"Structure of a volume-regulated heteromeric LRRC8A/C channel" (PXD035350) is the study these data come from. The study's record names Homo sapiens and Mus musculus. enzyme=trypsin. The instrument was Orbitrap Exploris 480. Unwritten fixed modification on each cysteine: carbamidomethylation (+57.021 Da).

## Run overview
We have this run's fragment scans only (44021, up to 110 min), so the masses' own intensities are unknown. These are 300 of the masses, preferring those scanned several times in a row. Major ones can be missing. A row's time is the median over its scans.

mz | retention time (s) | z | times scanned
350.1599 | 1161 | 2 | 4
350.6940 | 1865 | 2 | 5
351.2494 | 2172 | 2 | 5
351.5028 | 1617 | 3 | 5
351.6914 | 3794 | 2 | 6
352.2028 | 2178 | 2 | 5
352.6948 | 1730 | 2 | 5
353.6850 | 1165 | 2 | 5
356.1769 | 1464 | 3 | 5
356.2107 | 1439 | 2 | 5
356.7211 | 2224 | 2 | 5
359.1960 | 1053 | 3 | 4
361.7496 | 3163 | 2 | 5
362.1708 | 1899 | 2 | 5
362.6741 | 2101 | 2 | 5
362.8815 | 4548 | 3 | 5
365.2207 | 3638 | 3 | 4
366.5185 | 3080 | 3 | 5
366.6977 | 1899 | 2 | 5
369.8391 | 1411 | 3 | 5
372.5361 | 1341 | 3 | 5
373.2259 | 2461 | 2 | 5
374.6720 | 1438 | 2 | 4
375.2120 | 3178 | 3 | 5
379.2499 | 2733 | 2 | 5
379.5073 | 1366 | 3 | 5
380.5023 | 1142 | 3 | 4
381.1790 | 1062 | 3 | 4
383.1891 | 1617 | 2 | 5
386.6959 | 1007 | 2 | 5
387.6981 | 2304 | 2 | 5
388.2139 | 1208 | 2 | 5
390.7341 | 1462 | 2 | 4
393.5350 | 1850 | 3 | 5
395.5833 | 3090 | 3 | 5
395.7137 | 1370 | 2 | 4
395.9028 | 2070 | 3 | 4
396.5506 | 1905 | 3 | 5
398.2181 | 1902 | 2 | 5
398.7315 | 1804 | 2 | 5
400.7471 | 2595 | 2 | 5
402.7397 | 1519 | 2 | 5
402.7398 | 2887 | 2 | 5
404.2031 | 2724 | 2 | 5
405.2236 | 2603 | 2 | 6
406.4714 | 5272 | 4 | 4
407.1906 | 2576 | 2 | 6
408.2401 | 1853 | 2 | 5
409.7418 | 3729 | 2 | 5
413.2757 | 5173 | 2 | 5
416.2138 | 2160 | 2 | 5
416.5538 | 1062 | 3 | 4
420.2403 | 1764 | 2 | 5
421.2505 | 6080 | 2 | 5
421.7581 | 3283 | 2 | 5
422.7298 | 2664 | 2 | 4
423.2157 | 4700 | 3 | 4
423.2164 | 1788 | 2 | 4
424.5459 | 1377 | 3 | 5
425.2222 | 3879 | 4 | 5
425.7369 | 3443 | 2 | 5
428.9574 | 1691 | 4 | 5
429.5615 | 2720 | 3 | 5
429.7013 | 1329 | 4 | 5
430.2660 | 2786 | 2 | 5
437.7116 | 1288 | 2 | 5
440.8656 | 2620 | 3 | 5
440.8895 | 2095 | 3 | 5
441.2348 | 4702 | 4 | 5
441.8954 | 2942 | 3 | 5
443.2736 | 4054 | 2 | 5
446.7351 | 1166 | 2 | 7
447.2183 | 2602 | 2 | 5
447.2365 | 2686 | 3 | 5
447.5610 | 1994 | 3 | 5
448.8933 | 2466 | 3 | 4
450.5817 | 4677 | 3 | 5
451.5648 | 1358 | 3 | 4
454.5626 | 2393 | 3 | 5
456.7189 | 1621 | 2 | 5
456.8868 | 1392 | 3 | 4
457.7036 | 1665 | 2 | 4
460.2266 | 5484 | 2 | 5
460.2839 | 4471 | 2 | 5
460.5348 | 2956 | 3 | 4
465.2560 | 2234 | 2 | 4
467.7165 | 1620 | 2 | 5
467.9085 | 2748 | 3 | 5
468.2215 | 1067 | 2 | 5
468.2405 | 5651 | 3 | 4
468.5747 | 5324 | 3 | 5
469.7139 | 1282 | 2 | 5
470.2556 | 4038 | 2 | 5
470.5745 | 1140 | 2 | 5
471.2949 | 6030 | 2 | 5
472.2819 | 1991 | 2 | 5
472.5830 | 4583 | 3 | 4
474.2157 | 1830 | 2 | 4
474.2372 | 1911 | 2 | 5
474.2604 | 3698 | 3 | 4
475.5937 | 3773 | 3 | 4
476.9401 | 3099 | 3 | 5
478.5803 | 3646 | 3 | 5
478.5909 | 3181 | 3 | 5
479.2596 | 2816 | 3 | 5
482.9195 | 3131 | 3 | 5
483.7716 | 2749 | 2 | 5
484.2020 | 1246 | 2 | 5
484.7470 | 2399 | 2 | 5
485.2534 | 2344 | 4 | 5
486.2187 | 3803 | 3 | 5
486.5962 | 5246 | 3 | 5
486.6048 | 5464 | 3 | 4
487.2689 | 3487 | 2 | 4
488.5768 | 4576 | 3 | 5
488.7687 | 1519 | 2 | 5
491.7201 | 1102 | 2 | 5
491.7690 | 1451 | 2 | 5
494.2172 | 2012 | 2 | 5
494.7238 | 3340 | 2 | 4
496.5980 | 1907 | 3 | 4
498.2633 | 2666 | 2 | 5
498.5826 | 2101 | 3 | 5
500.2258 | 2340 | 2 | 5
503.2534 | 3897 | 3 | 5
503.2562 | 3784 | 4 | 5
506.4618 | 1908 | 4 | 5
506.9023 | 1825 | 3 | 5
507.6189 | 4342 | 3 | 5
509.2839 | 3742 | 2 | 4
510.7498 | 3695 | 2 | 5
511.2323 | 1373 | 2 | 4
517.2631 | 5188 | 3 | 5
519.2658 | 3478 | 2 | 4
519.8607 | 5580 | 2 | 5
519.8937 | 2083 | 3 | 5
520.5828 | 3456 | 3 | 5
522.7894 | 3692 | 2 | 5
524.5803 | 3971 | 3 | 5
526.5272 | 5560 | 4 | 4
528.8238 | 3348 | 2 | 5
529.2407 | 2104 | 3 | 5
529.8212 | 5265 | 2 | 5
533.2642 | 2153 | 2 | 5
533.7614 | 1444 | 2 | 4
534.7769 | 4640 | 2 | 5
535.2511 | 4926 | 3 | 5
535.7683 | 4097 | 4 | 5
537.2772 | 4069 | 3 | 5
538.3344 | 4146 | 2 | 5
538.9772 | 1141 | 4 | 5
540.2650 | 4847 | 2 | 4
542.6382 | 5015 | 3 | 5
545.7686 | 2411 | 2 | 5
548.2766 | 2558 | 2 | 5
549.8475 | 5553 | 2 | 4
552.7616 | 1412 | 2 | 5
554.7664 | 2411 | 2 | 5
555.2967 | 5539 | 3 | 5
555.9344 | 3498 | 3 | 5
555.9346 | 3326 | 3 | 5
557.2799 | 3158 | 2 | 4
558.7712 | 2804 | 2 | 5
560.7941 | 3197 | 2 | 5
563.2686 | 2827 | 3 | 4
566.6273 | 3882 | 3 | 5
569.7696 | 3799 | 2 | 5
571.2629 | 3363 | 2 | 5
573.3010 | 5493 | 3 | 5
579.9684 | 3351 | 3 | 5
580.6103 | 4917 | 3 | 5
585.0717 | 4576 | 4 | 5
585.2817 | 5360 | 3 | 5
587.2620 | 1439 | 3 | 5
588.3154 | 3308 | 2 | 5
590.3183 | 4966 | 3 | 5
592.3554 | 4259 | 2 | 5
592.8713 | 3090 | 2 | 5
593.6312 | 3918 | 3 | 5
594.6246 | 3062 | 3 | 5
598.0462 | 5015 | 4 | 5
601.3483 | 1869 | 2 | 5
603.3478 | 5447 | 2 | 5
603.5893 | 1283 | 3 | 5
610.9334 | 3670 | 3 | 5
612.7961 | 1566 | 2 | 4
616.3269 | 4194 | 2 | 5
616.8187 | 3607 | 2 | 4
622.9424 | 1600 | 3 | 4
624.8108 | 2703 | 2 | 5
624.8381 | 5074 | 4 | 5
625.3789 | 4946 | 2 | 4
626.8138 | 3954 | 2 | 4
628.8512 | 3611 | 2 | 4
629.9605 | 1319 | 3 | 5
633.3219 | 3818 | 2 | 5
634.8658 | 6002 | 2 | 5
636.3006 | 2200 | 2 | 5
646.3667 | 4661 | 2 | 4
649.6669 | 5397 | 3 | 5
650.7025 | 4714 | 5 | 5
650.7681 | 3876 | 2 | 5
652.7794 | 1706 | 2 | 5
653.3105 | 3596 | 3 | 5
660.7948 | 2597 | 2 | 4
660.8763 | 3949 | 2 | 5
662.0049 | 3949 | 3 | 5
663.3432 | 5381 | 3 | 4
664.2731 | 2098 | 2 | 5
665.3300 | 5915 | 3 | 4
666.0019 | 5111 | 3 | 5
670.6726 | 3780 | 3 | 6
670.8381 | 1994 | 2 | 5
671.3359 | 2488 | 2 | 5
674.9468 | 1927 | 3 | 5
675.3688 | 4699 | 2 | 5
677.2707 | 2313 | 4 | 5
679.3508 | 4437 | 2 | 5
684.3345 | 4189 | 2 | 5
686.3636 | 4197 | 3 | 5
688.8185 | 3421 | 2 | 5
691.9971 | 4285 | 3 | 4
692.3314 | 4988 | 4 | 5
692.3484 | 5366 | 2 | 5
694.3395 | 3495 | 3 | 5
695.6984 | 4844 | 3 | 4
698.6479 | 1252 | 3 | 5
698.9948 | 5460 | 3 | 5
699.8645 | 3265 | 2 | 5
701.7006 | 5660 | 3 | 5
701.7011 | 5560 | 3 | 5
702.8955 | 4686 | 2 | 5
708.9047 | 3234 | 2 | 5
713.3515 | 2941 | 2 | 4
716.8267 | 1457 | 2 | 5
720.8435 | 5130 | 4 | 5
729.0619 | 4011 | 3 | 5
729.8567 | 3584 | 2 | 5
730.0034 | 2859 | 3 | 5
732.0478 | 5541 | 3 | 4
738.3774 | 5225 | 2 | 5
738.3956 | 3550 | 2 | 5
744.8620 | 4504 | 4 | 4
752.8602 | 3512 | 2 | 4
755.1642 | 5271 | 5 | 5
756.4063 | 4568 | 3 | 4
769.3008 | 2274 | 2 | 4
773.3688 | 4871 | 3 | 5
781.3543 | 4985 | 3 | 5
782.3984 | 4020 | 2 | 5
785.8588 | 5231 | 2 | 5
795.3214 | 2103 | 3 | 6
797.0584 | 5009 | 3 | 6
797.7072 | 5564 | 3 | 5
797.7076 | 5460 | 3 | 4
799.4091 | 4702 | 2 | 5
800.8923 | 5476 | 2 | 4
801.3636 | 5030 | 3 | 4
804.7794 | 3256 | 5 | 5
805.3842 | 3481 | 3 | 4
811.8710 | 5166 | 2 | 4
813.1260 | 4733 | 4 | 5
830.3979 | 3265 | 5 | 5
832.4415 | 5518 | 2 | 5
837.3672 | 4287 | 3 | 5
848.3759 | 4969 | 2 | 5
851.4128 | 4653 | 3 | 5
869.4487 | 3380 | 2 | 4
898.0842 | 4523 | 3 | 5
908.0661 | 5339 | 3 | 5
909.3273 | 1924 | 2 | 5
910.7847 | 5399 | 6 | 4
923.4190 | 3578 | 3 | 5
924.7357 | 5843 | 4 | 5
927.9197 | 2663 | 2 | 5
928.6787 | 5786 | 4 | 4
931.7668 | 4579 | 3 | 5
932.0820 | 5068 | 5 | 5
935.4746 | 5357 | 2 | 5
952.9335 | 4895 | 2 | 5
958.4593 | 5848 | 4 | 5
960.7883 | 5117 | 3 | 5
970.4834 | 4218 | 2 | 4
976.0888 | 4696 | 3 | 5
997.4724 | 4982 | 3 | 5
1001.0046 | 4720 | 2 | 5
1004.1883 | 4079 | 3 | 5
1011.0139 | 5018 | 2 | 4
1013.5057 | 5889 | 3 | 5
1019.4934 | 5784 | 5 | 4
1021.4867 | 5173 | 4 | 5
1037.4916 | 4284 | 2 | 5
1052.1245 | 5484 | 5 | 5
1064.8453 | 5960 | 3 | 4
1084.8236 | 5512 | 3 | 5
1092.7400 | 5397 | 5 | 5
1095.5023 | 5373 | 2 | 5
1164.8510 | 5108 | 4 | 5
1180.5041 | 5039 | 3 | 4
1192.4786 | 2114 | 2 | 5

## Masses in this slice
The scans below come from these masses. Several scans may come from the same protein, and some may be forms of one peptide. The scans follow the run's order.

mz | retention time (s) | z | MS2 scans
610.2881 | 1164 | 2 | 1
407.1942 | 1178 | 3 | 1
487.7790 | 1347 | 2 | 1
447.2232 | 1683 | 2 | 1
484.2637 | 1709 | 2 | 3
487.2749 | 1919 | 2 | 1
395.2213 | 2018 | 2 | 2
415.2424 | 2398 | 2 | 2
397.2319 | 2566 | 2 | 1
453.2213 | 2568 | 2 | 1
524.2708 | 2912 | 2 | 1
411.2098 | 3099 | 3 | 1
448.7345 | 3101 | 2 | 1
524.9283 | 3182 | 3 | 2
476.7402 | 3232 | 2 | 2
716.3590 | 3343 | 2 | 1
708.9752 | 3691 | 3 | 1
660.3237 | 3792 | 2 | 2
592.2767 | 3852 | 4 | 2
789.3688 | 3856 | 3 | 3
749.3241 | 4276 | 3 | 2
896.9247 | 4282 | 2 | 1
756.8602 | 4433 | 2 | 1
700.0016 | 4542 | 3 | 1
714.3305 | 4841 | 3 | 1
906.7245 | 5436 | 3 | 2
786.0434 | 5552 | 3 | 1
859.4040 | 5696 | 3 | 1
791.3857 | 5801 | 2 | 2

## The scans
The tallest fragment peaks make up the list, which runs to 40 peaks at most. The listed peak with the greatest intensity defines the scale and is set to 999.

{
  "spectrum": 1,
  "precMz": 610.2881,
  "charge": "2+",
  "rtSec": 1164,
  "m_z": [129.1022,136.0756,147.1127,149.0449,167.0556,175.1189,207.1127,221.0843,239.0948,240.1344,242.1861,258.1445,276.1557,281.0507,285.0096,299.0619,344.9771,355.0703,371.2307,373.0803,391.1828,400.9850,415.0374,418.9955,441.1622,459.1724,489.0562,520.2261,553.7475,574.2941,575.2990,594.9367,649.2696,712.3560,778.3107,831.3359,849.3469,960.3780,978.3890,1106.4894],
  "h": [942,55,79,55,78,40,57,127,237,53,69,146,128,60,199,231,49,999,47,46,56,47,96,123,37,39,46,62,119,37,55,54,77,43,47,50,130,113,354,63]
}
Fragment assignments:
147.11  y1 +K
276.16  y2 +E
391.18  y3 +D
520.23  y4 +E
649.27  y5 +E
778.31  y6 +E
849.35  y7 +A
978.39  y8 +E
1106.49  y9 +K
553.75  y9(2+)
242.19  b2 +IK
371.23  b3 +E
129.10  y1-H2O
258.14  y2-H2O
831.34  y7-H2O
960.38  y8-H2O
459.17  EAEE internal
Rank 1: IKEAEEEDEK 0.99
Source protein: Kinetochore protein NDC80 homolog (NDC80, O14777)

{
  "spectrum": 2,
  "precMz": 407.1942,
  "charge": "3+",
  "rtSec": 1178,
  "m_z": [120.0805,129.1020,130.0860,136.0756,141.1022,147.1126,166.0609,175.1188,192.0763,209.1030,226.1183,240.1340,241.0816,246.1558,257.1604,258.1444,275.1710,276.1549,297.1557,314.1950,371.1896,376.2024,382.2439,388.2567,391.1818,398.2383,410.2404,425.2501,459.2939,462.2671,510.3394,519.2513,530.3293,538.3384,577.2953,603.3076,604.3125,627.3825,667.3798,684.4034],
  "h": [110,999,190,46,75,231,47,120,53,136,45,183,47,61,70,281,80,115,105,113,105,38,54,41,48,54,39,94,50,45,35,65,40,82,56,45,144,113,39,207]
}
Same neutral mass as scan 1, at another charge and at about the same time. Recurring here: that scan's y1, y2 and y3.
Fragment assignments:
147.11  y1 +K
276.15  y2 +E
391.18  y3 +D
129.10  y1-H2O
130.09  y1-NH3
258.14  y2-H2O
Rank 1: IKEAEEEDEK 0.90
Source protein: Kinetochore protein NDC80 homolog (NDC80, O14777)
Likely interfering peptide: KGPAAIQK/2 at m/z 406.75, with y2 275.17, y3 388.26, b5 425.25, y4 459.29, y5 530.33, b6 538.34, y6 627.38, y7 684.40

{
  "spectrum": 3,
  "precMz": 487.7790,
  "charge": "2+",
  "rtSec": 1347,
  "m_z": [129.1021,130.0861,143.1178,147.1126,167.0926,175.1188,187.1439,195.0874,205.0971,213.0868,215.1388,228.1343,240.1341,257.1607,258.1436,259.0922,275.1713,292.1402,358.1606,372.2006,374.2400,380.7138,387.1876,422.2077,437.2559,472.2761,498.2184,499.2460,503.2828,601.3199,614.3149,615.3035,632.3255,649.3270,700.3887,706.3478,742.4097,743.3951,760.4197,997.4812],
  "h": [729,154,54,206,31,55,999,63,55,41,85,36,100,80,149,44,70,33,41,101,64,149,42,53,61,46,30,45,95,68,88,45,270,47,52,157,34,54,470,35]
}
Fragment assignments:
147.11  y1 +K
275.17  y2 +Q
374.24  y3 +V
503.28  y4 +E
632.33  y5 +E
760.42  y6 +K
380.71  y6(2+)
437.26  y7(2+) +L
215.14  b2 +TL
472.28  b4 +KE
601.32  b5 +E
700.39  b6 +V
129.10  y1-H2O
130.09  y1-NH3
257.16  y2-H2O
258.14  y2-NH3
614.31  y5-H2O
615.30  y5-NH3
742.41  y6-H2O
743.40  y6-NH3
372.20  y6-NH3(2+)
187.14  a2
228.13  VQ internal
259.09  EE internal
358.16  EEV internal
387.19  KEE internal
Rank 1: TLKEEVQK 0.99
Source protein: Kinetochore protein NDC80 homolog (NDC80, O14777)

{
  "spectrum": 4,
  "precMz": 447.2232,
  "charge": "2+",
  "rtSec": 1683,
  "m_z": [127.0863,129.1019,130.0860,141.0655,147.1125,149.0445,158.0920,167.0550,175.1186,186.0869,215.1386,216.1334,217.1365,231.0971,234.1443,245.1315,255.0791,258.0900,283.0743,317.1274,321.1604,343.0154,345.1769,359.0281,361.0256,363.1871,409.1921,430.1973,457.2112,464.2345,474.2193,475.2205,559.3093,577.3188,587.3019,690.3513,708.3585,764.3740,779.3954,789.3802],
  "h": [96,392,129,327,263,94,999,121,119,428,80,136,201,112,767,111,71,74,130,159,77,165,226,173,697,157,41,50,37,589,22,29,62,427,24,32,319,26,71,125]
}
Fragment assignments:
147.11  y1 +K
234.14  y2 +S
363.19  y3 +E
464.23  y4 +T
577.32  y5 +I
708.36  y6 +M
779.40  y7 +A
186.09  b2 +NA
317.13  b3 +M
129.10  y1-H2O
130.09  y1-NH3
216.13  y2-H2O
345.18  y3-H2O
559.31  y5-H2O
690.35  y6-H2O
158.09  a2
215.14  IT internal
217.14  MI-CO internal
231.10  TE internal
245.13  MI internal
475.22  MITE internal
Rank 1: NAMITESK 0.99
Source protein: Kinetochore protein NDC80 homolog (NDC80, O14777)

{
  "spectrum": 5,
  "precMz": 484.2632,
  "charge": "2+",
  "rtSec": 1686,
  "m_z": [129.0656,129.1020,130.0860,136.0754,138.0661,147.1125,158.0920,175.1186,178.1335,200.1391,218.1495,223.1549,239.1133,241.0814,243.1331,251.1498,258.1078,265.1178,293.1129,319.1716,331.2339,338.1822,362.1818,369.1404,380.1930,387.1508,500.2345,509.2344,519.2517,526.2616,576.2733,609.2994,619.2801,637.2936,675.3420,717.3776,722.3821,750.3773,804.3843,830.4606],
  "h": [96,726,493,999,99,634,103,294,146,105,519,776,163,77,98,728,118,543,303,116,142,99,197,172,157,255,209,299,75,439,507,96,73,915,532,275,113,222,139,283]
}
Fragment assignments:
147.11  y1 +K
218.15  y2 +A
331.23  y3 +I
717.38  y6 +EEQ
830.46  y7 +L
251.15  b2 +HL
380.19  b3 +E
509.23  b4 +E
637.29  b5 +Q
750.38  b6 +I
129.10  y1-H2O
130.09  y1-NH3
200.14  y2-H2O
362.18  b3-H2O
619.28  b5-H2O
804.38  b7-NH3
223.15  a2
609.30  a5
722.38  a6
243.13  LE internal
258.11  EQ internal
369.14  EEQ-H2O internal
387.15  EEQ internal
500.23  LEEQ internal
Rank 1: HLEEQIAK 0.99
Source protein: Kinetochore protein NDC80 homolog (NDC80, O14777)

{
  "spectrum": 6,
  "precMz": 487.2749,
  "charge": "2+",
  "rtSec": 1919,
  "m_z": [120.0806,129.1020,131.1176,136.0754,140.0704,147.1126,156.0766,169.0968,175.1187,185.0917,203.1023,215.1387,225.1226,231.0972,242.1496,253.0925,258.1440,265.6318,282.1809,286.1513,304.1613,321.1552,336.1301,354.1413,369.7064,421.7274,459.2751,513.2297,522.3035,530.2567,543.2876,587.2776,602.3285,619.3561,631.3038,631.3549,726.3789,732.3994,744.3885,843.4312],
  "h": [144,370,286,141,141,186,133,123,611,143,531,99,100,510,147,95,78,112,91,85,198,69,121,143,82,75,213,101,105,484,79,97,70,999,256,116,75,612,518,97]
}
Fragment assignments:
175.12  y1 +R
631.35  y5
732.40  y6 +T
242.15  b2 +LQ
286.15  y2-NH3
843.43  y7-NH3
421.73  y7-H2O(2+)
225.12  b2-NH3
Rank 1: LQTSQLQR 0.90
Source protein: Trafficking protein particle complex subunit 13 (TRAPPC13, A5PLN9)

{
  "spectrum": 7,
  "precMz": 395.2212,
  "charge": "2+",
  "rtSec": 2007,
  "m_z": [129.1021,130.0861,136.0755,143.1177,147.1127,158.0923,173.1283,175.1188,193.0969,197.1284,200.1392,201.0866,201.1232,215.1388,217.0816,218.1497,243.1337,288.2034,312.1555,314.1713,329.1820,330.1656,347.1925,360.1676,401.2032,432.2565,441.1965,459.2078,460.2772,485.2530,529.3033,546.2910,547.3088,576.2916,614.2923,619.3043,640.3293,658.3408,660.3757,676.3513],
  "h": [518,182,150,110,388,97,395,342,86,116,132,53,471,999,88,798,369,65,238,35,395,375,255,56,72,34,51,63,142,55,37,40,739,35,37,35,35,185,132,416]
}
Fragment assignments:
147.11  y1 +K
218.15  y2 +A
347.19  y3 +E
460.28  y4 +L
547.31  y5 +S
676.35  y6 +E
243.13  b2 +LE
330.17  b3 +S
129.10  y1-H2O
130.09  y1-NH3
200.14  y2-H2O
201.12  y2-NH3
329.18  y3-H2O
529.30  y5-H2O
658.34  y6-H2O
312.16  b3-H2O
215.14  a2
201.09  EA internal
217.08  ES internal
314.17  LEA internal
401.20  SLEA internal
459.21  ESLE internal
Rank 1: LESLEAK 0.99
Source protein: Kinetochore protein NDC80 homolog (NDC80, O14777)

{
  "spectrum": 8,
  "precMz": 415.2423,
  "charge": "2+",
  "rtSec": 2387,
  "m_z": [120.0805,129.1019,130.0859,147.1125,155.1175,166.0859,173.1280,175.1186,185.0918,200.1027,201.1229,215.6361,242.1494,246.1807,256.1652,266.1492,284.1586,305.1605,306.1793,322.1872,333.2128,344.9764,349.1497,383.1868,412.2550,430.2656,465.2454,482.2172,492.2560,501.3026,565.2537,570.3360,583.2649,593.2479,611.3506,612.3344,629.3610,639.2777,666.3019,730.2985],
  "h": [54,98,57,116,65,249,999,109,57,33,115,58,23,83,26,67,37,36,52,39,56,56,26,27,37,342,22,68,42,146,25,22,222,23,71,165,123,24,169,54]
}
Fragment assignments:
147.11  y1 +K
246.18  y2 +V
333.21  y3 +S
430.27  y4 +P
215.64  y4(2+)
501.30  y5 +A
629.36  y6 +Q
201.12  b2 +SL
129.10  y1-H2O
130.09  y1-NH3
412.26  y4-H2O
242.15  y5-H2O(2+)
611.35  y6-H2O
612.33  y6-NH3
306.18  y6-H2O(2+)
173.13  a2
185.09  PS internal
200.10  QA internal
266.15  PSV-H2O internal
284.16  PSV internal
Rank 1: SLQAPSVK 0.99
Source protein: Kinetochore protein NDC80 homolog (NDC80, O14777)

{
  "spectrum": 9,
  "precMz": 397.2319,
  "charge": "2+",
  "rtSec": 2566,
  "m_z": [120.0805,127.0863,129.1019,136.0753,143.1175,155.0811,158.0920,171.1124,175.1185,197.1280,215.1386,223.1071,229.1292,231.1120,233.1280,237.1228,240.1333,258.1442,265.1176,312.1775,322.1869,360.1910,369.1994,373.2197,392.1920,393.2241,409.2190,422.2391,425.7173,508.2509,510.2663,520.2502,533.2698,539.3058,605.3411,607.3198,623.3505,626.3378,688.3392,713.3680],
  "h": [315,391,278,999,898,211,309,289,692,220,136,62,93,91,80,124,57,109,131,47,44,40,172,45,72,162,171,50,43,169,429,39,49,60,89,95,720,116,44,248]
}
Fragment assignments:
175.12  y1 +R
322.19  y2 +F
409.22  y3 +S
510.27  y4 +T
623.35  y5 +L
312.18  y5(2+)
171.11  b2 +AV
158.09  y1-NH3
392.19  y3-NH3
605.34  y5-H2O
143.12  a2
197.13  LT-H2O internal
215.14  LT internal
120.08  imm F
Rank 1: AVLTSFR 0.99
Source protein: Kinesin-like protein KIF27 (KIF27, Q86VH2)
Likely interfering peptide: GPYESGSGHSSGLGHR/4 at m/z 396.93, with b2 155.08, y3 369.20, y5 539.31, y6 626.34, y7 713.37

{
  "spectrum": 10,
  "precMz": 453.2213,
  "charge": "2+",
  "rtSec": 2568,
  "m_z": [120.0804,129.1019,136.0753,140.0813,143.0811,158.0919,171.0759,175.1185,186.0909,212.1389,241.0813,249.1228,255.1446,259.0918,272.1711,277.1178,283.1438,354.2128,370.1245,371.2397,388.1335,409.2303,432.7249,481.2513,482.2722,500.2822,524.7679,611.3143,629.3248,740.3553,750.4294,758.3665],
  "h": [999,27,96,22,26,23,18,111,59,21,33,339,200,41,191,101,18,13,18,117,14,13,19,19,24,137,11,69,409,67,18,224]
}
Fragment assignments:
175.12  y1 +R
272.17  y2 +P
371.24  y3 +V
500.28  y4 +E
629.32  y5 +E
758.37  y6 +E
277.12  b2 +FE
158.09  y1-NH3
255.14  y2-NH3
354.21  y3-NH3
482.27  y4-H2O
611.31  y5-H2O
740.36  y6-H2O
249.12  a2
241.08  EE-H2O internal
259.09  EE internal
370.12  EEE-H2O internal
388.13  EEE internal
120.08  imm F
Rank 1: FEEEVPR 0.99
Source protein: Kinetochore protein NDC80 homolog (NDC80, O14777)

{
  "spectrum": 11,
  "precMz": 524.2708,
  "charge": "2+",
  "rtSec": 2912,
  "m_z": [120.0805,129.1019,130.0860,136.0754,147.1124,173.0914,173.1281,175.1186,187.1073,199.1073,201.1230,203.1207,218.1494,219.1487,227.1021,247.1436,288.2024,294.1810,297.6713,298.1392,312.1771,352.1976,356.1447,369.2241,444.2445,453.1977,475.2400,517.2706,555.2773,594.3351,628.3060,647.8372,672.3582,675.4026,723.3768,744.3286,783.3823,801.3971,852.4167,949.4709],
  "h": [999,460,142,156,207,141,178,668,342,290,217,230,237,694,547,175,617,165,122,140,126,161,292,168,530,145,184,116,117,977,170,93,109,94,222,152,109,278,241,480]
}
Fragment assignments:
147.11  y1 +K
218.15  y2 +A
444.24  y4 +PE
672.36  y6 +VE
801.40  y7 +E
247.14  b2 +FV
129.10  y1-H2O
130.09  y1-NH3
201.12  y2-NH3
555.28  y5-H2O
783.38  y7-H2O
219.15  a2
298.14  PEA internal
356.14  EPE internal
120.08  imm F
Rank 1: FVEVEPEAK 0.99
Source protein: Sorting and assembly machinery component 50 homolog (Samm50, Q8BGH2, Mus musculus)

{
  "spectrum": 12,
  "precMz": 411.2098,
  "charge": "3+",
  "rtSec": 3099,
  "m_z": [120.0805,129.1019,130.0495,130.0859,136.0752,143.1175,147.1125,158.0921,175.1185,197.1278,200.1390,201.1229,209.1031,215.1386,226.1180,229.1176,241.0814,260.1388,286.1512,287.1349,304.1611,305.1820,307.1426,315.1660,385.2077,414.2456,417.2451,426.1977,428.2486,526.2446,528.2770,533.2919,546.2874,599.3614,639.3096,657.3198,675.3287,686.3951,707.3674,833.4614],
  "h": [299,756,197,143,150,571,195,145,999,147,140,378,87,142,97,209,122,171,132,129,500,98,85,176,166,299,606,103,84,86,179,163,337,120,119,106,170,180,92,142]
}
Fragment assignments:
175.12  y1 +R
304.16  y2 +E
417.25  y3 +L
546.29  y4 +E
675.33  y5 +E
200.14  b2 +AK
315.17  b3 +D
428.25  b4 +L
158.09  y1-NH3
286.15  y2-H2O
287.13  y2-NH3
528.28  y4-H2O
657.32  y5-H2O
201.12  DL-CO internal
229.12  DL internal
Rank 1: AKDLEEELER 0.99
Source protein: Melanoma inhibitory activity protein 2 (MIA2, Q96PC5) (or a close relative)
Likely interfering peptide: GIVEFSGKPAAR/3 at m/z 411.23, with y4 414.25, y6 599.36, y7 686.40, y8 833.46

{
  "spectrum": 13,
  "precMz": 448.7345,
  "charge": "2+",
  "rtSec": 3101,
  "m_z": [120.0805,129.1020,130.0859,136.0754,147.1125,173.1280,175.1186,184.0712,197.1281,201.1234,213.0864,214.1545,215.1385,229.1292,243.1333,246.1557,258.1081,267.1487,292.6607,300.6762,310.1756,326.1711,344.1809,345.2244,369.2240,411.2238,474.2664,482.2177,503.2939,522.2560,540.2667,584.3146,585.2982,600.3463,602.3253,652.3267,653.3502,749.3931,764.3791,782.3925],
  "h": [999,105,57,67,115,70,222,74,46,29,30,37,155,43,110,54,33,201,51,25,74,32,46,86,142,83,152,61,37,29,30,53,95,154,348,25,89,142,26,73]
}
Fragment assignments:
175.12  y1 +R
246.16  y2 +A
345.22  y3 +V
474.27  y4 +E
602.33  y5 +Q
749.39  y6 +F
229.13  y2-NH3
584.31  y5-H2O
585.30  y5-NH3
292.66  y5-H2O(2+)
267.15  a2
258.11  QE internal
120.08  imm F
Rank 1: FFQEVAR 0.99
Source protein: Nuclear pore complex protein Nup160 (NUP160, Q12769)

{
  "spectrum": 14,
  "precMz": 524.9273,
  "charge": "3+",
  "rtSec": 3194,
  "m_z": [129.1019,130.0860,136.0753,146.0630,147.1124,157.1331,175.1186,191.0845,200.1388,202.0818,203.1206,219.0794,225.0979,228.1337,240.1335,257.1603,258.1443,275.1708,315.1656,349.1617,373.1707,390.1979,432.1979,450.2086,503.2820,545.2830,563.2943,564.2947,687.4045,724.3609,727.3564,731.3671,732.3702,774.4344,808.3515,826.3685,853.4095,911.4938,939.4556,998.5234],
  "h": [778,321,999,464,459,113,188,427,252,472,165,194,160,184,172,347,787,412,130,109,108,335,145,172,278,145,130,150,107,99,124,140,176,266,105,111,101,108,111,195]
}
Fragment assignments:
147.11  y1 +K
275.17  y2 +Q
390.20  y3 +D
503.28  y4 +L
687.40  y6 +AI
774.43  y7 +S
911.49  y8 +H
998.52  y9 +S
219.08  b2 +MS
129.10  y1-H2O
130.09  y1-NH3
257.16  y2-H2O
258.14  y2-NH3
373.17  y3-NH3
191.08  a2
200.14  NL-CO internal
202.08  SN internal
225.10  SH internal
228.13  NL internal
315.17  SNL internal
Rank 1: MSNLESHSAILDQK 0.99
Source protein: Kinetochore protein NDC80 homolog (NDC80, O14777)

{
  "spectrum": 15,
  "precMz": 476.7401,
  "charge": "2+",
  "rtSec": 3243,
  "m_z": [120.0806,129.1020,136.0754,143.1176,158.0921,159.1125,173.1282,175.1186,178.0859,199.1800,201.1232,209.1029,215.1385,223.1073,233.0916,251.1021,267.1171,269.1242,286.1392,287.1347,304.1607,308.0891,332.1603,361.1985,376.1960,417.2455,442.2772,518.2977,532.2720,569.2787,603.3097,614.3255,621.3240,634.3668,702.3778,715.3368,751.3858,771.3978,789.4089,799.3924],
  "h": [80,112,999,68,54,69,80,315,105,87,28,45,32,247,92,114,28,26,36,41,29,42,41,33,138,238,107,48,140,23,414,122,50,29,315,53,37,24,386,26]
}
Fragment assignments:
175.12  y1 +R
304.16  y2 +E
417.25  y3 +I
532.27  y4 +D
603.31  y5 +A
702.38  y6 +V
789.41  y7 +S
251.10  b2 +YS
158.09  y1-NH3
287.13  y2-NH3
771.40  y7-H2O
233.09  b2-H2O
332.16  b3-H2O
223.11  a2
286.14  VAD internal
136.08  imm Y
Rank 1: YSVADIER 0.99
Source protein: Kinetochore protein NDC80 homolog (NDC80, O14777)

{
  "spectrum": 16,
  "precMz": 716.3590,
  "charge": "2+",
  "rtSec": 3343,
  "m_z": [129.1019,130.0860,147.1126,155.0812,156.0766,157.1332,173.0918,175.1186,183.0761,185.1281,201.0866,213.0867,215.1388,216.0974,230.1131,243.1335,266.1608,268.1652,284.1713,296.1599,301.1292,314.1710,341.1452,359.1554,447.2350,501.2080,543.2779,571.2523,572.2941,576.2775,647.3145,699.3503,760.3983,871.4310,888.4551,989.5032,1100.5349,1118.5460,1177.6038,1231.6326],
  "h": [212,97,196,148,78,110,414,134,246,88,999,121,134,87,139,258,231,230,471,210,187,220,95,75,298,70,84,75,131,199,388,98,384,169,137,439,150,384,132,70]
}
Fragment assignments:
147.11  y1 +K
284.17  y2 +H
447.24  y3 +Y
576.28  y4 +E
647.31  y5 +A
760.40  y6 +L
888.46  y7 +Q
989.50  y8 +T
1118.55  y9 +E
1231.63  y10 +I
201.09  b2 +EA
314.17  b3 +I
129.10  y1-H2O
130.09  y1-NH3
266.16  y2-H2O
871.43  y7-NH3
1100.53  y9-H2O
183.08  b2-H2O
296.16  b3-H2O
173.09  a2
157.13  AI-CO internal
185.13  AI internal
215.14  IE-CO internal
230.11  TQ internal
243.13  IE internal
301.13  YH internal
341.15  ETQ-H2O internal
359.16  ETQ internal
501.21  AEYH internal
Rank 1: EAIETQLAEYHK 0.99
Source protein: Kinetochore protein NDC80 homolog (NDC80, O14777)

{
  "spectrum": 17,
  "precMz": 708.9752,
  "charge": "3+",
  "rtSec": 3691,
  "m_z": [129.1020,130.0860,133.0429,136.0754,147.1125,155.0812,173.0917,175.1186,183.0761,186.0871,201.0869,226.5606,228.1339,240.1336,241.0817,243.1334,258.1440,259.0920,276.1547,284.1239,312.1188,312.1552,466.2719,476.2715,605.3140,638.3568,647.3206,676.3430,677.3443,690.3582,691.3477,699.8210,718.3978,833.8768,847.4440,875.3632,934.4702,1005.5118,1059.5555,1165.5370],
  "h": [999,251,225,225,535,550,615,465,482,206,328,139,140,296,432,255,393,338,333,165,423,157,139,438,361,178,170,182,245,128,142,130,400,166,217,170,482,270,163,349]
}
Fragment assignments:
147.11  y1 +K
276.15  y2 +E
476.27  y4 +SL
605.31  y5 +E
718.40  y6 +L
847.44  y7 +E
934.47  y8 +S
1005.51  y9 +A
1165.54  y10 +C
647.32  y11(2+) +K
833.88  y14(2+) +EDE
201.09  b2 +EA
129.10  y1-H2O
130.09  y1-NH3
258.14  y2-H2O
183.08  b2-H2O
312.12  b3-H2O
173.09  a2
241.08  EE-H2O internal
243.13  EL internal
259.09  EE internal
133.04  imm C(cam)
Rank 1: EAEEEDEKCASELESLEK 0.99
Source protein: Kinetochore protein NDC80 homolog (NDC80, O14777)

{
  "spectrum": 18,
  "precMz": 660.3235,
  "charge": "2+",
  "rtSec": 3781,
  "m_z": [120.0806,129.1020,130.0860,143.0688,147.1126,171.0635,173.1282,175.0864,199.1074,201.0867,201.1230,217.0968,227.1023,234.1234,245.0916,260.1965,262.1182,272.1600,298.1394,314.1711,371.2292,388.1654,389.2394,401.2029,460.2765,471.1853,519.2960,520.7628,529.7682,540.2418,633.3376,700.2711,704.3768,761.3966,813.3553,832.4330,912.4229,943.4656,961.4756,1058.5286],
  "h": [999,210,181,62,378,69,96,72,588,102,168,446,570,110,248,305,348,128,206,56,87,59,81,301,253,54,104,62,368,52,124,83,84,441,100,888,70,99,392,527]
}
Fragment assignments:
147.11  y1 +K
519.30  y4 +CLV
633.34  y5 +N
704.38  y6 +A
761.40  y7 +G
832.43  y8 +A
961.48  y9 +E
1058.53  y10 +P
529.77  y10(2+)
262.12  b2 +FN
129.10  y1-H2O
130.09  y1-NH3
943.47  y9-H2O
520.76  y10-H2O(2+)
245.09  b2-NH3
471.19  b4-NH3
234.12  a2
199.11  PE-CO internal
201.09  EA internal
227.10  PE internal
298.14  PEA internal
388.17  NCL internal
540.24  PEAGAN internal
120.08  imm F
Rank 1: FNPEAGANCLVK 0.98
Source protein: Kinetochore protein NDC80 homolog (NDC80, O14777)

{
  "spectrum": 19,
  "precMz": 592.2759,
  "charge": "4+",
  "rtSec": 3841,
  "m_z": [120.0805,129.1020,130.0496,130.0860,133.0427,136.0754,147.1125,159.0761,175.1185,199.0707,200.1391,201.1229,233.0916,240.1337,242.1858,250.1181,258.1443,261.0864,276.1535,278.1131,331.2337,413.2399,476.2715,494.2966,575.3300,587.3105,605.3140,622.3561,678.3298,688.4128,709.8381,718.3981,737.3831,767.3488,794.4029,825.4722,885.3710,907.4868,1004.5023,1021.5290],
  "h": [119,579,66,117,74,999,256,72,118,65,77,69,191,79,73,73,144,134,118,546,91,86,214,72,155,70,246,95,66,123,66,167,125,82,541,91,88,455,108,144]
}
Against scan 17, this peptide measures about 241.17 Da heavier. Recurring here: that scan's y1, y2, y4, y5 and y6.
Fragment assignments:
147.11  y1 +K
276.15  y2 +E
476.27  y4 +SL
605.31  y5 +E
718.40  y6 +L
242.19  b2 +IK
129.10  y1-H2O
130.09  y1-NH3
258.14  y2-H2O
133.04  imm C(cam)
Rank 1: IKEAEEEDEKCASELESLEK 0.90
Source protein: Kinetochore protein NDC80 homolog (NDC80, O14777)

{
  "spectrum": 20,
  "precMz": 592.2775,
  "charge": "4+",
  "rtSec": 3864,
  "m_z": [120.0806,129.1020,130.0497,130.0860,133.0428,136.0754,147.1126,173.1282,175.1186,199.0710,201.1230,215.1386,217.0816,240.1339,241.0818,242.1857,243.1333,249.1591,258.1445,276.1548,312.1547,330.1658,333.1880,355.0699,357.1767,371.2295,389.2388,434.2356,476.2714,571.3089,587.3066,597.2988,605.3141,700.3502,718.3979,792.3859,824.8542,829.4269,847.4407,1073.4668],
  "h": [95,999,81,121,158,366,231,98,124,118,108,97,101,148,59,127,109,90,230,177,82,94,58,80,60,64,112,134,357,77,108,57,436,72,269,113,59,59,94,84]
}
The same precursor as scan 19 and at about the same time. Shared peaks include scan 19's b2, y1, y2, y4, y5 and y6.
Fragment assignments:
147.11  y1 +K
276.15  y2 +E
389.24  y3 +L
476.27  y4 +S
605.31  y5 +E
718.40  y6 +L
847.44  y7 +E
242.19  b2 +IK
371.23  b3 +E
571.31  b5 +AE
700.35  b6 +E
1073.47  b9 +EDE
824.85  b14(2+)
129.10  y1-H2O
130.09  y1-NH3
258.14  y2-H2O
587.31  y5-H2O
829.43  y7-H2O
173.13  SL-CO internal
199.07  SE-H2O internal
201.12  SL internal
215.14  EL-CO internal
217.08  SE internal
243.13  EL internal
312.15  SEL-H2O internal
330.17  SEL internal
133.04  imm C(cam)
Rank 1: IKEAEEEDEKCASELESLEK 0.99
Source protein: Kinetochore protein NDC80 homolog (NDC80, O14777)

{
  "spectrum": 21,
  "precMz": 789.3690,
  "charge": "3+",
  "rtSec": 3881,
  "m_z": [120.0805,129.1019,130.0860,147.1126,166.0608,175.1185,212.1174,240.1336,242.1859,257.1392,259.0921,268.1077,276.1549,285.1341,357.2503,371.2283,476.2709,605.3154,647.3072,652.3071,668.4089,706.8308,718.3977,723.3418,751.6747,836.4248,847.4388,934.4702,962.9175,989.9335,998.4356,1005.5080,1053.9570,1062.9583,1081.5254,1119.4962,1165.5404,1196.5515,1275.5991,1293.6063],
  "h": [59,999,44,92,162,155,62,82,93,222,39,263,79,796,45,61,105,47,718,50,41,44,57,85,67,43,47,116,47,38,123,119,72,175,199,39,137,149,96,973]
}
Same neutral mass as scan 20, at another charge and at about the same time. The peaks in common include that scan's b2, b3, y1, y2, y4, y5, y6 and y7.
Fragment assignments:
147.11  y1 +K
276.15  y2 +E
476.27  y4 +SL
605.32  y5 +E
718.40  y6 +L
847.44  y7 +E
934.47  y8 +S
1005.51  y9 +A
1165.54  y10 +C
962.92  y16(2+)
998.44  y17(2+) +A
1062.96  y18(2+) +E
751.67  y19(3+) +K
242.19  b2 +IK
371.23  b3 +E
129.10  y1-H2O
130.09  y1-NH3
1053.96  y18-H2O(2+)
Rank 1: IKEAEEEDEKCASELESLEK 0.99
Source protein: Kinetochore protein NDC80 homolog (NDC80, O14777)

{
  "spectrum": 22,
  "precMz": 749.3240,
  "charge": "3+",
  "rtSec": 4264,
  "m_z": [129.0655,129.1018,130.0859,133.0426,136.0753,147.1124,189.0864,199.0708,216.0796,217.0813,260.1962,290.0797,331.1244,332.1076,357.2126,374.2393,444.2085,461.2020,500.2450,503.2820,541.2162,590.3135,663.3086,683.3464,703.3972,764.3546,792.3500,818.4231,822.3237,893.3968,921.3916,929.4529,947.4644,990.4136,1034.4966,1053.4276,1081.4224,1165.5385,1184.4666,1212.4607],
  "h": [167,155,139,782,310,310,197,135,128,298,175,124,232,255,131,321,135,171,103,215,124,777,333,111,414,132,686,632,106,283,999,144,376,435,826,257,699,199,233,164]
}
Fragment assignments:
147.11  y1 +K
260.20  y2 +I
374.24  y3 +N
503.28  y4 +E
590.31  y5 +S
703.40  y6 +L
818.42  y7 +D
947.46  y8 +E
1034.50  y9 +S
1165.54  y10 +M
500.25  b4
663.31  b5 +Y
792.35  b6 +E
921.39  b7 +E
461.20  b7(2+)
1081.42  b8 +C
541.22  b8(2+)
1212.46  b9 +M
129.10  y1-H2O
130.09  y1-NH3
357.21  y3-NH3
929.45  y8-H2O
764.35  a6
893.40  a7
1053.43  a8
1184.47  a9
189.09  SE-CO internal
199.07  SE-H2O internal
217.08  SE internal
290.08  EC internal
331.12  SEN internal
332.11  SED internal
444.21  LSEN internal
133.04  imm C(cam)
136.08  imm Y
Rank 1: VDREYEECMSEDLSENIK 0.99
Source protein: Kinetochore protein NDC80 homolog (NDC80, O14777)

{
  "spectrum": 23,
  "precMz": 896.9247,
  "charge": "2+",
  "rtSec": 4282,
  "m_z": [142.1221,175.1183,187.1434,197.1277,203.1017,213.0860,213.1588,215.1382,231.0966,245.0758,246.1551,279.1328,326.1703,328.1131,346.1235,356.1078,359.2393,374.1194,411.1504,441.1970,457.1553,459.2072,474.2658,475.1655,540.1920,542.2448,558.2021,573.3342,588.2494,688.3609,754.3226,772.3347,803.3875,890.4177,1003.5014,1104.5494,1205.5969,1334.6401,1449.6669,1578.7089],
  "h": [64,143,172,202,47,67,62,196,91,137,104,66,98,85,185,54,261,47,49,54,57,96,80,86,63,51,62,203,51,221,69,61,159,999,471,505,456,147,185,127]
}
Fragment assignments:
175.12  y1 +R
246.16  y2 +A
359.24  y3 +I
474.27  y4 +D
573.33  y5 +V
688.36  y6 +D
803.39  y7 +D
890.42  y8 +S
1003.50  y9 +I
1104.55  y10 +T
1205.60  y11 +T
1334.64  y12 +E
1449.67  y13 +D
1578.71  y14 +E
215.14  b2 +LT
459.21  b4 +ED
588.25  b5 +E
197.13  b2-H2O
326.17  b3-H2O
441.20  b4-H2O
772.33  b7-H2O
187.14  a2
203.10  TT internal
213.09  TE-H2O internal
231.10  TE internal
245.08  ED internal
328.11  TED-H2O internal
346.12  TED internal
356.11  EDE-H2O internal
374.12  EDE internal
475.17  TEDE internal
Rank 1: LTEDETTISDDVDIAR 0.99
Source protein: Nuclear pore complex protein Nup160 (NUP160, Q12769)

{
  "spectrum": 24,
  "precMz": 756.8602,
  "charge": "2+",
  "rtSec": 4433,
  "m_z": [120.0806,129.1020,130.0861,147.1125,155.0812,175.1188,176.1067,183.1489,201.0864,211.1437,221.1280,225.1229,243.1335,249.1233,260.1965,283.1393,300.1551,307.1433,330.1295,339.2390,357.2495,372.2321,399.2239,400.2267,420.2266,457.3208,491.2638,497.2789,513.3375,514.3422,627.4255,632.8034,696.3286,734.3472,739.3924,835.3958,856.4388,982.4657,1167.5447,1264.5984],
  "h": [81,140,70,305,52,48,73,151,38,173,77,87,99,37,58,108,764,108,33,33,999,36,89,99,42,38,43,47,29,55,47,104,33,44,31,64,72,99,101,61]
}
Fragment assignments:
147.11  y1 +K
307.14  y2 +C
420.23  y3 +L
491.26  y4 +A
734.35  y6 +NE
835.40  y7 +T
982.47  y8 +F
1167.54  y10 +GQ
1264.60  y11 +P
632.80  y11(2+)
249.12  b2 +FT
129.10  y1-H2O
130.09  y1-NH3
221.13  a2
283.14  PGQ internal
120.08  imm F
Rank 1: FTPGQFTNEALCK 0.99
Source protein: Nuclear pore complex protein Nup160 (NUP160, Q12769)

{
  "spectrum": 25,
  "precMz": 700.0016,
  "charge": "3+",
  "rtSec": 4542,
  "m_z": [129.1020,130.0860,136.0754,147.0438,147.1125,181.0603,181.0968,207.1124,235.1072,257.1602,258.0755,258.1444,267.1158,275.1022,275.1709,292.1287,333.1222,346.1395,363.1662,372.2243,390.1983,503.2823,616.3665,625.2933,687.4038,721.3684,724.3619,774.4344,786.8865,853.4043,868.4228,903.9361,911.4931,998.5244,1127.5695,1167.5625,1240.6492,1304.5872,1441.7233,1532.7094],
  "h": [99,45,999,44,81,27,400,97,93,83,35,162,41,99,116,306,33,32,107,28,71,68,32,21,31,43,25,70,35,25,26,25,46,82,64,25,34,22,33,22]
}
Against scan 14, the neutral mass is about 525.22 Da heavier. Recurring here: scan 14's y1, y2, y3, y4, y6, y7, y8 and y9.
Fragment assignments:
147.11  y1 +K
275.17  y2 +Q
390.20  y3 +D
503.28  y4 +L
616.37  y5 +I
687.40  y6 +A
774.43  y7 +S
911.49  y8 +H
998.52  y9 +S
1127.57  y10 +E
1240.65  y11 +L
1441.72  y13 +SN
721.37  y13(2+)
786.89  y14(2+) +M
868.42  y15(2+) +Y
903.94  y16(2+) +A
292.13  b2 +YQ
363.17  b3 +A
129.10  y1-H2O
130.09  y1-NH3
257.16  y2-H2O
258.14  y2-NH3
275.10  b2-NH3
346.14  b3-NH3
207.11  AY-CO internal
235.11  AY internal
333.12  MSN internal
136.08  imm Y
Rank 1: YQAYMSNLESHSAILDQK 0.99
Source protein: Kinetochore protein NDC80 homolog (NDC80, O14777)

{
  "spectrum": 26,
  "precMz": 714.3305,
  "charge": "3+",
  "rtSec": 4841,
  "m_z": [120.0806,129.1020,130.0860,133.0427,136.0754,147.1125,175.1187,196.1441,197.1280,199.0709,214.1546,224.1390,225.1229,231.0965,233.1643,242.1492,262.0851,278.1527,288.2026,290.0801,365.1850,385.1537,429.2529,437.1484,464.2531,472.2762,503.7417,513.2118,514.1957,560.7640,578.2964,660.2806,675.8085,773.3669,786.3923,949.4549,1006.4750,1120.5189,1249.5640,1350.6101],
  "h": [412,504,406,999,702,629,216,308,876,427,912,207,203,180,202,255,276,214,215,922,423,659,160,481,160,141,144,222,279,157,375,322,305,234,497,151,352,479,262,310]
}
Fragment assignments:
147.11  y1 +K
278.15  y2 +M
365.19  y3 +S
464.25  y4 +V
578.30  y5 +N
786.39  y7 +AH
949.45  y8 +Y
1006.48  y9 +G
503.74  y9(2+)
1120.52  y10 +N
560.76  y10(2+)
1249.56  y11 +E
1350.61  y12 +T
675.81  y12(2+)
242.15  b2 +QL
129.10  y1-H2O
130.09  y1-NH3
224.14  b2-H2O
225.12  b2-NH3
385.15  b3-NH3
513.21  b4-H2O
514.20  b4-NH3
660.28  b5-H2O
773.37  b6-H2O
214.15  a2
231.10  TE internal
262.09  CE-CO internal
290.08  CE internal
437.15  CEF internal
120.08  imm F
133.04  imm C(cam)
136.08  imm Y
Rank 1: QLCEFLTENGYAHNVSMK 0.99
Source protein: Kinetochore protein NDC80 homolog (NDC80, O14777)

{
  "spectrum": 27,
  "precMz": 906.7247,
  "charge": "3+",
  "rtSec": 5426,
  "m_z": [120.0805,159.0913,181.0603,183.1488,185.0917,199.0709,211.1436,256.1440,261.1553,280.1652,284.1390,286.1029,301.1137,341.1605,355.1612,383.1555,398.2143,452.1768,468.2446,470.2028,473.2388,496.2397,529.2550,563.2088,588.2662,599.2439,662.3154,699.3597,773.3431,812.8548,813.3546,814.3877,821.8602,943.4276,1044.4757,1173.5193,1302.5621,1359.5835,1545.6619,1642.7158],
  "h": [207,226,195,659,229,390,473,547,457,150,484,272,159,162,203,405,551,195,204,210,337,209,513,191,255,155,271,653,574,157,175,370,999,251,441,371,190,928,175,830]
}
Fragment assignments:
261.16  y2 +NK
398.21  y3 +H
529.26  y4 +M
699.36  y6 +GI
814.39  y7 +D
943.43  y8 +E
1044.48  y9 +T
1302.56  y11 +EE
1642.72  y14 +PWG
821.86  y14(2+)
1359.58  b12
1545.66  b14 +GE
812.85  y14-H2O(2+)
813.35  y14-NH3(2+)
199.07  b2-H2O
286.10  b3-H2O
383.16  b4-H2O
496.24  b5-H2O
183.15  PL-CO internal
185.09  SP internal
211.14  PL internal
256.14  PW-CO internal
284.14  PW internal
301.11  DGQ internal
341.16  PWG internal
470.20  PWGE internal
473.24  PLFD internal
588.27  PLFDD internal
599.24  PWGEE internal
120.08  imm F
159.09  imm W
Rank 1: ESSPLFDDGQPWGEETEDGIMHNK 0.99
Source protein: Kinetochore protein NDC80 homolog (NDC80, O14777)

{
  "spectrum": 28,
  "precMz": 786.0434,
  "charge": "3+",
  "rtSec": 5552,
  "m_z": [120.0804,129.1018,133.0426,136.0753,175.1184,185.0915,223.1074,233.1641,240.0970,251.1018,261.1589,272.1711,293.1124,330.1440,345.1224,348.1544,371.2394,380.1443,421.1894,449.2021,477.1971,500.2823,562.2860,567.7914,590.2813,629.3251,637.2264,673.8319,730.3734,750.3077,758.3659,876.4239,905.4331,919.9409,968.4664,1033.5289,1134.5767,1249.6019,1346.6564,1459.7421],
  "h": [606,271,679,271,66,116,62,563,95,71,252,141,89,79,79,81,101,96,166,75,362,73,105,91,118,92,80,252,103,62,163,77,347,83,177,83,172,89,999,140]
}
Compared with scan 10, the neutral mass is about 1450.68 Da heavier. Shared peaks include that scan's y1, y2, y3, y4, y5 and y6.
Fragment assignments:
175.12  y1 +R
272.17  y2 +P
371.24  y3 +V
500.28  y4 +E
629.33  y5 +E
758.37  y6 +E
905.43  y7 +F
1033.53  y8 +K
1134.58  y9 +T
567.79  y9(2+)
1249.60  y10 +D
1346.66  y11 +P
673.83  y11(2+)
1459.74  y12 +L
730.37  y12(2+)
876.42  y14(2+) +YE
919.94  y15(2+) +S
968.47  y16(2+) +P
261.16  b2 +FL
421.19  b3 +C
233.16  a2
185.09  PS internal
223.11  SY-CO internal
251.10  SY internal
293.11  YE internal
330.14  PSY-H2O internal
345.12  CPS internal
348.15  PSY internal
380.14  SYE internal
477.20  PSYE internal
590.28  PSYEL internal
120.08  imm F
133.04  imm C(cam)
136.08  imm Y
Rank 1: FLCPSYELPDTKFEEEVPR 0.99
Source protein: Kinetochore protein NDC80 homolog (NDC80, O14777)

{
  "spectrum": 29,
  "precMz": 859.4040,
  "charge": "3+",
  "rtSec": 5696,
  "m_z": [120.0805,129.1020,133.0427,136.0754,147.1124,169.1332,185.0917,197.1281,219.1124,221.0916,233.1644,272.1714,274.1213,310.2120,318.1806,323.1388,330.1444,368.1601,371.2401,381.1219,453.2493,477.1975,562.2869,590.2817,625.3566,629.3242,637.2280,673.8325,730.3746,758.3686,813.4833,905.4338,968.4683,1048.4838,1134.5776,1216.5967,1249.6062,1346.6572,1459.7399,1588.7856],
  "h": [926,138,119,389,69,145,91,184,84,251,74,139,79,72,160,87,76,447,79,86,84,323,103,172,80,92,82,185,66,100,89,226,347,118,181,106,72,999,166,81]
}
Relative to scan 28, the neutral mass is about 220.08 Da heavier. Recurring here: scan 28's y7, y9, y10, y11, y11(2+), y12, y12(2+) and y16(2+).
Fragment assignments:
272.17  y2 +PR
371.24  y3 +V
629.32  y5 +EE
758.37  y6 +E
905.43  y7 +F
1134.58  y9 +TK
1249.61  y10 +D
1346.66  y11 +P
673.83  y11(2+)
1459.74  y12 +L
730.37  y12(2+)
1588.79  y13 +E
968.47  y16(2+) +PSY
1048.48  y17(2+) +C
221.09  b2 +YG
368.16  b3 +F
169.13  VP-CO internal
185.09  PS internal
197.13  VP internal
274.12  LC internal
318.18  GFL internal
477.20  PSYE internal
590.28  PSYEL internal
120.08  imm F
133.04  imm C(cam)
136.08  imm Y
Rank 1: YGFLCPSYELPDTKFEEEVPR 0.99
Source protein: Kinetochore protein NDC80 homolog (NDC80, O14777)

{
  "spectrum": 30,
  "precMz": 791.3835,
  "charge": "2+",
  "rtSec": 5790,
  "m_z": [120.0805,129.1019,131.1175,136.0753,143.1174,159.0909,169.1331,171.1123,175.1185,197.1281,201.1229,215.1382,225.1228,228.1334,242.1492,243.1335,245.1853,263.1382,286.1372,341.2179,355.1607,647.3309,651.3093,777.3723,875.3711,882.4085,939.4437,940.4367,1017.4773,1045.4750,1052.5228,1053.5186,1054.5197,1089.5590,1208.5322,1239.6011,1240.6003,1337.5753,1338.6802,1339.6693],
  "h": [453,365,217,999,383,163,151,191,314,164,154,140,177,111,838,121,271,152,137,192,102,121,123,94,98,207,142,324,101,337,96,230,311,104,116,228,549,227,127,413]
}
Fragment assignments:
245.19  y2 +LL
171.11  b2 +AV
286.14  b3 +D
882.41  b8
1045.48  b9 +Y
1208.53  b10 +Y
1337.58  b11 +E
143.12  a2
1017.48  a9
136.08  imm Y
Rank 1: AVDLMTHNYYELL 0.99
Source protein: Nuclear pore complex protein Nup160 (NUP160, Q12769)

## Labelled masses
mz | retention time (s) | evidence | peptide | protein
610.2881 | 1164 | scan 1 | IKEAEEEDEK | NDC80
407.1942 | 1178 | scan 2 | IKEAEEEDEK | NDC80
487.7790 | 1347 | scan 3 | TLKEEVQK | NDC80
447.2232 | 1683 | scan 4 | NAMITESK | NDC80
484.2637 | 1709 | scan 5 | HLEEQIAK | NDC80
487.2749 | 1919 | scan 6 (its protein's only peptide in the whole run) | LQTSQLQR | TRAPPC13 (rests on one peptide)
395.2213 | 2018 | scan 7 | LESLEAK | NDC80
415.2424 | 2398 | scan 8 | SLQAPSVK | NDC80
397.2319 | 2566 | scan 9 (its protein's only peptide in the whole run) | AVLTSFR | KIF27 (rests on one peptide)
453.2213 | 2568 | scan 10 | FEEEVPR | NDC80
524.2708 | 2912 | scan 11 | FVEVEPEAK | Samm50
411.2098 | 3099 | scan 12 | AKDLEEELER | MIA2 (or a close relative)
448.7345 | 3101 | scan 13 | FFQEVAR | NUP160
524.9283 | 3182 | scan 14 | MSNLESHSAILDQK | NDC80
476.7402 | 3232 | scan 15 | YSVADIER | NDC80
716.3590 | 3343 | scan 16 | EAIETQLAEYHK | NDC80
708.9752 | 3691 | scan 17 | EAEEEDEKCASELESLEK | NDC80
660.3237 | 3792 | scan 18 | FNPEAGANCLVK | NDC80
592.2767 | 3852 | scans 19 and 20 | IKEAEEEDEKCASELESLEK | NDC80
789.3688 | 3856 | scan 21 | IKEAEEEDEKCASELESLEK | NDC80
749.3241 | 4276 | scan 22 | VDREYEECMSEDLSENIK | NDC80
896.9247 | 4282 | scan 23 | LTEDETTISDDVDIAR | NUP160
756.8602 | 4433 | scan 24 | FTPGQFTNEALCK | NUP160
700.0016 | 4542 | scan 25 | YQAYMSNLESHSAILDQK | NDC80
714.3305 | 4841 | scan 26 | QLCEFLTENGYAHNVSMK | NDC80
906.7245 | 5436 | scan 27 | ESSPLFDDGQPWGEETEDGIMHNK | NDC80
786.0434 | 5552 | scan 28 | FLCPSYELPDTKFEEEVPR | NDC80
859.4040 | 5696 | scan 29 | YGFLCPSYELPDTKFEEEVPR | NDC80
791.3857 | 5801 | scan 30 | AVDLMTHNYYELL | NUP160

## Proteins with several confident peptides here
- Scans 1, 2, 3, 4, 5, 7, 8, 10, 14, 15, 16, 17, 18, 19, 20, 21, 22, 25, 26, 27, 28 and 29: 19 peptides of Kinetochore protein NDC80 homolog (NDC80, O14777). These scans cover residues 98-123, 133-153, 200-223, 265-271, 310-327, 361-368, 406-417, 441-452, 490-497, 502-509, 518-537 and 599-624 of its 642 residues.
- Scans 13, 23, 24 and 30: 4 peptides of Nuclear pore complex protein Nup160 (NUP160, Q12769). These scans cover residues 462-474, 586-601, 826-832 and 1072-1084 of its 1436 residues.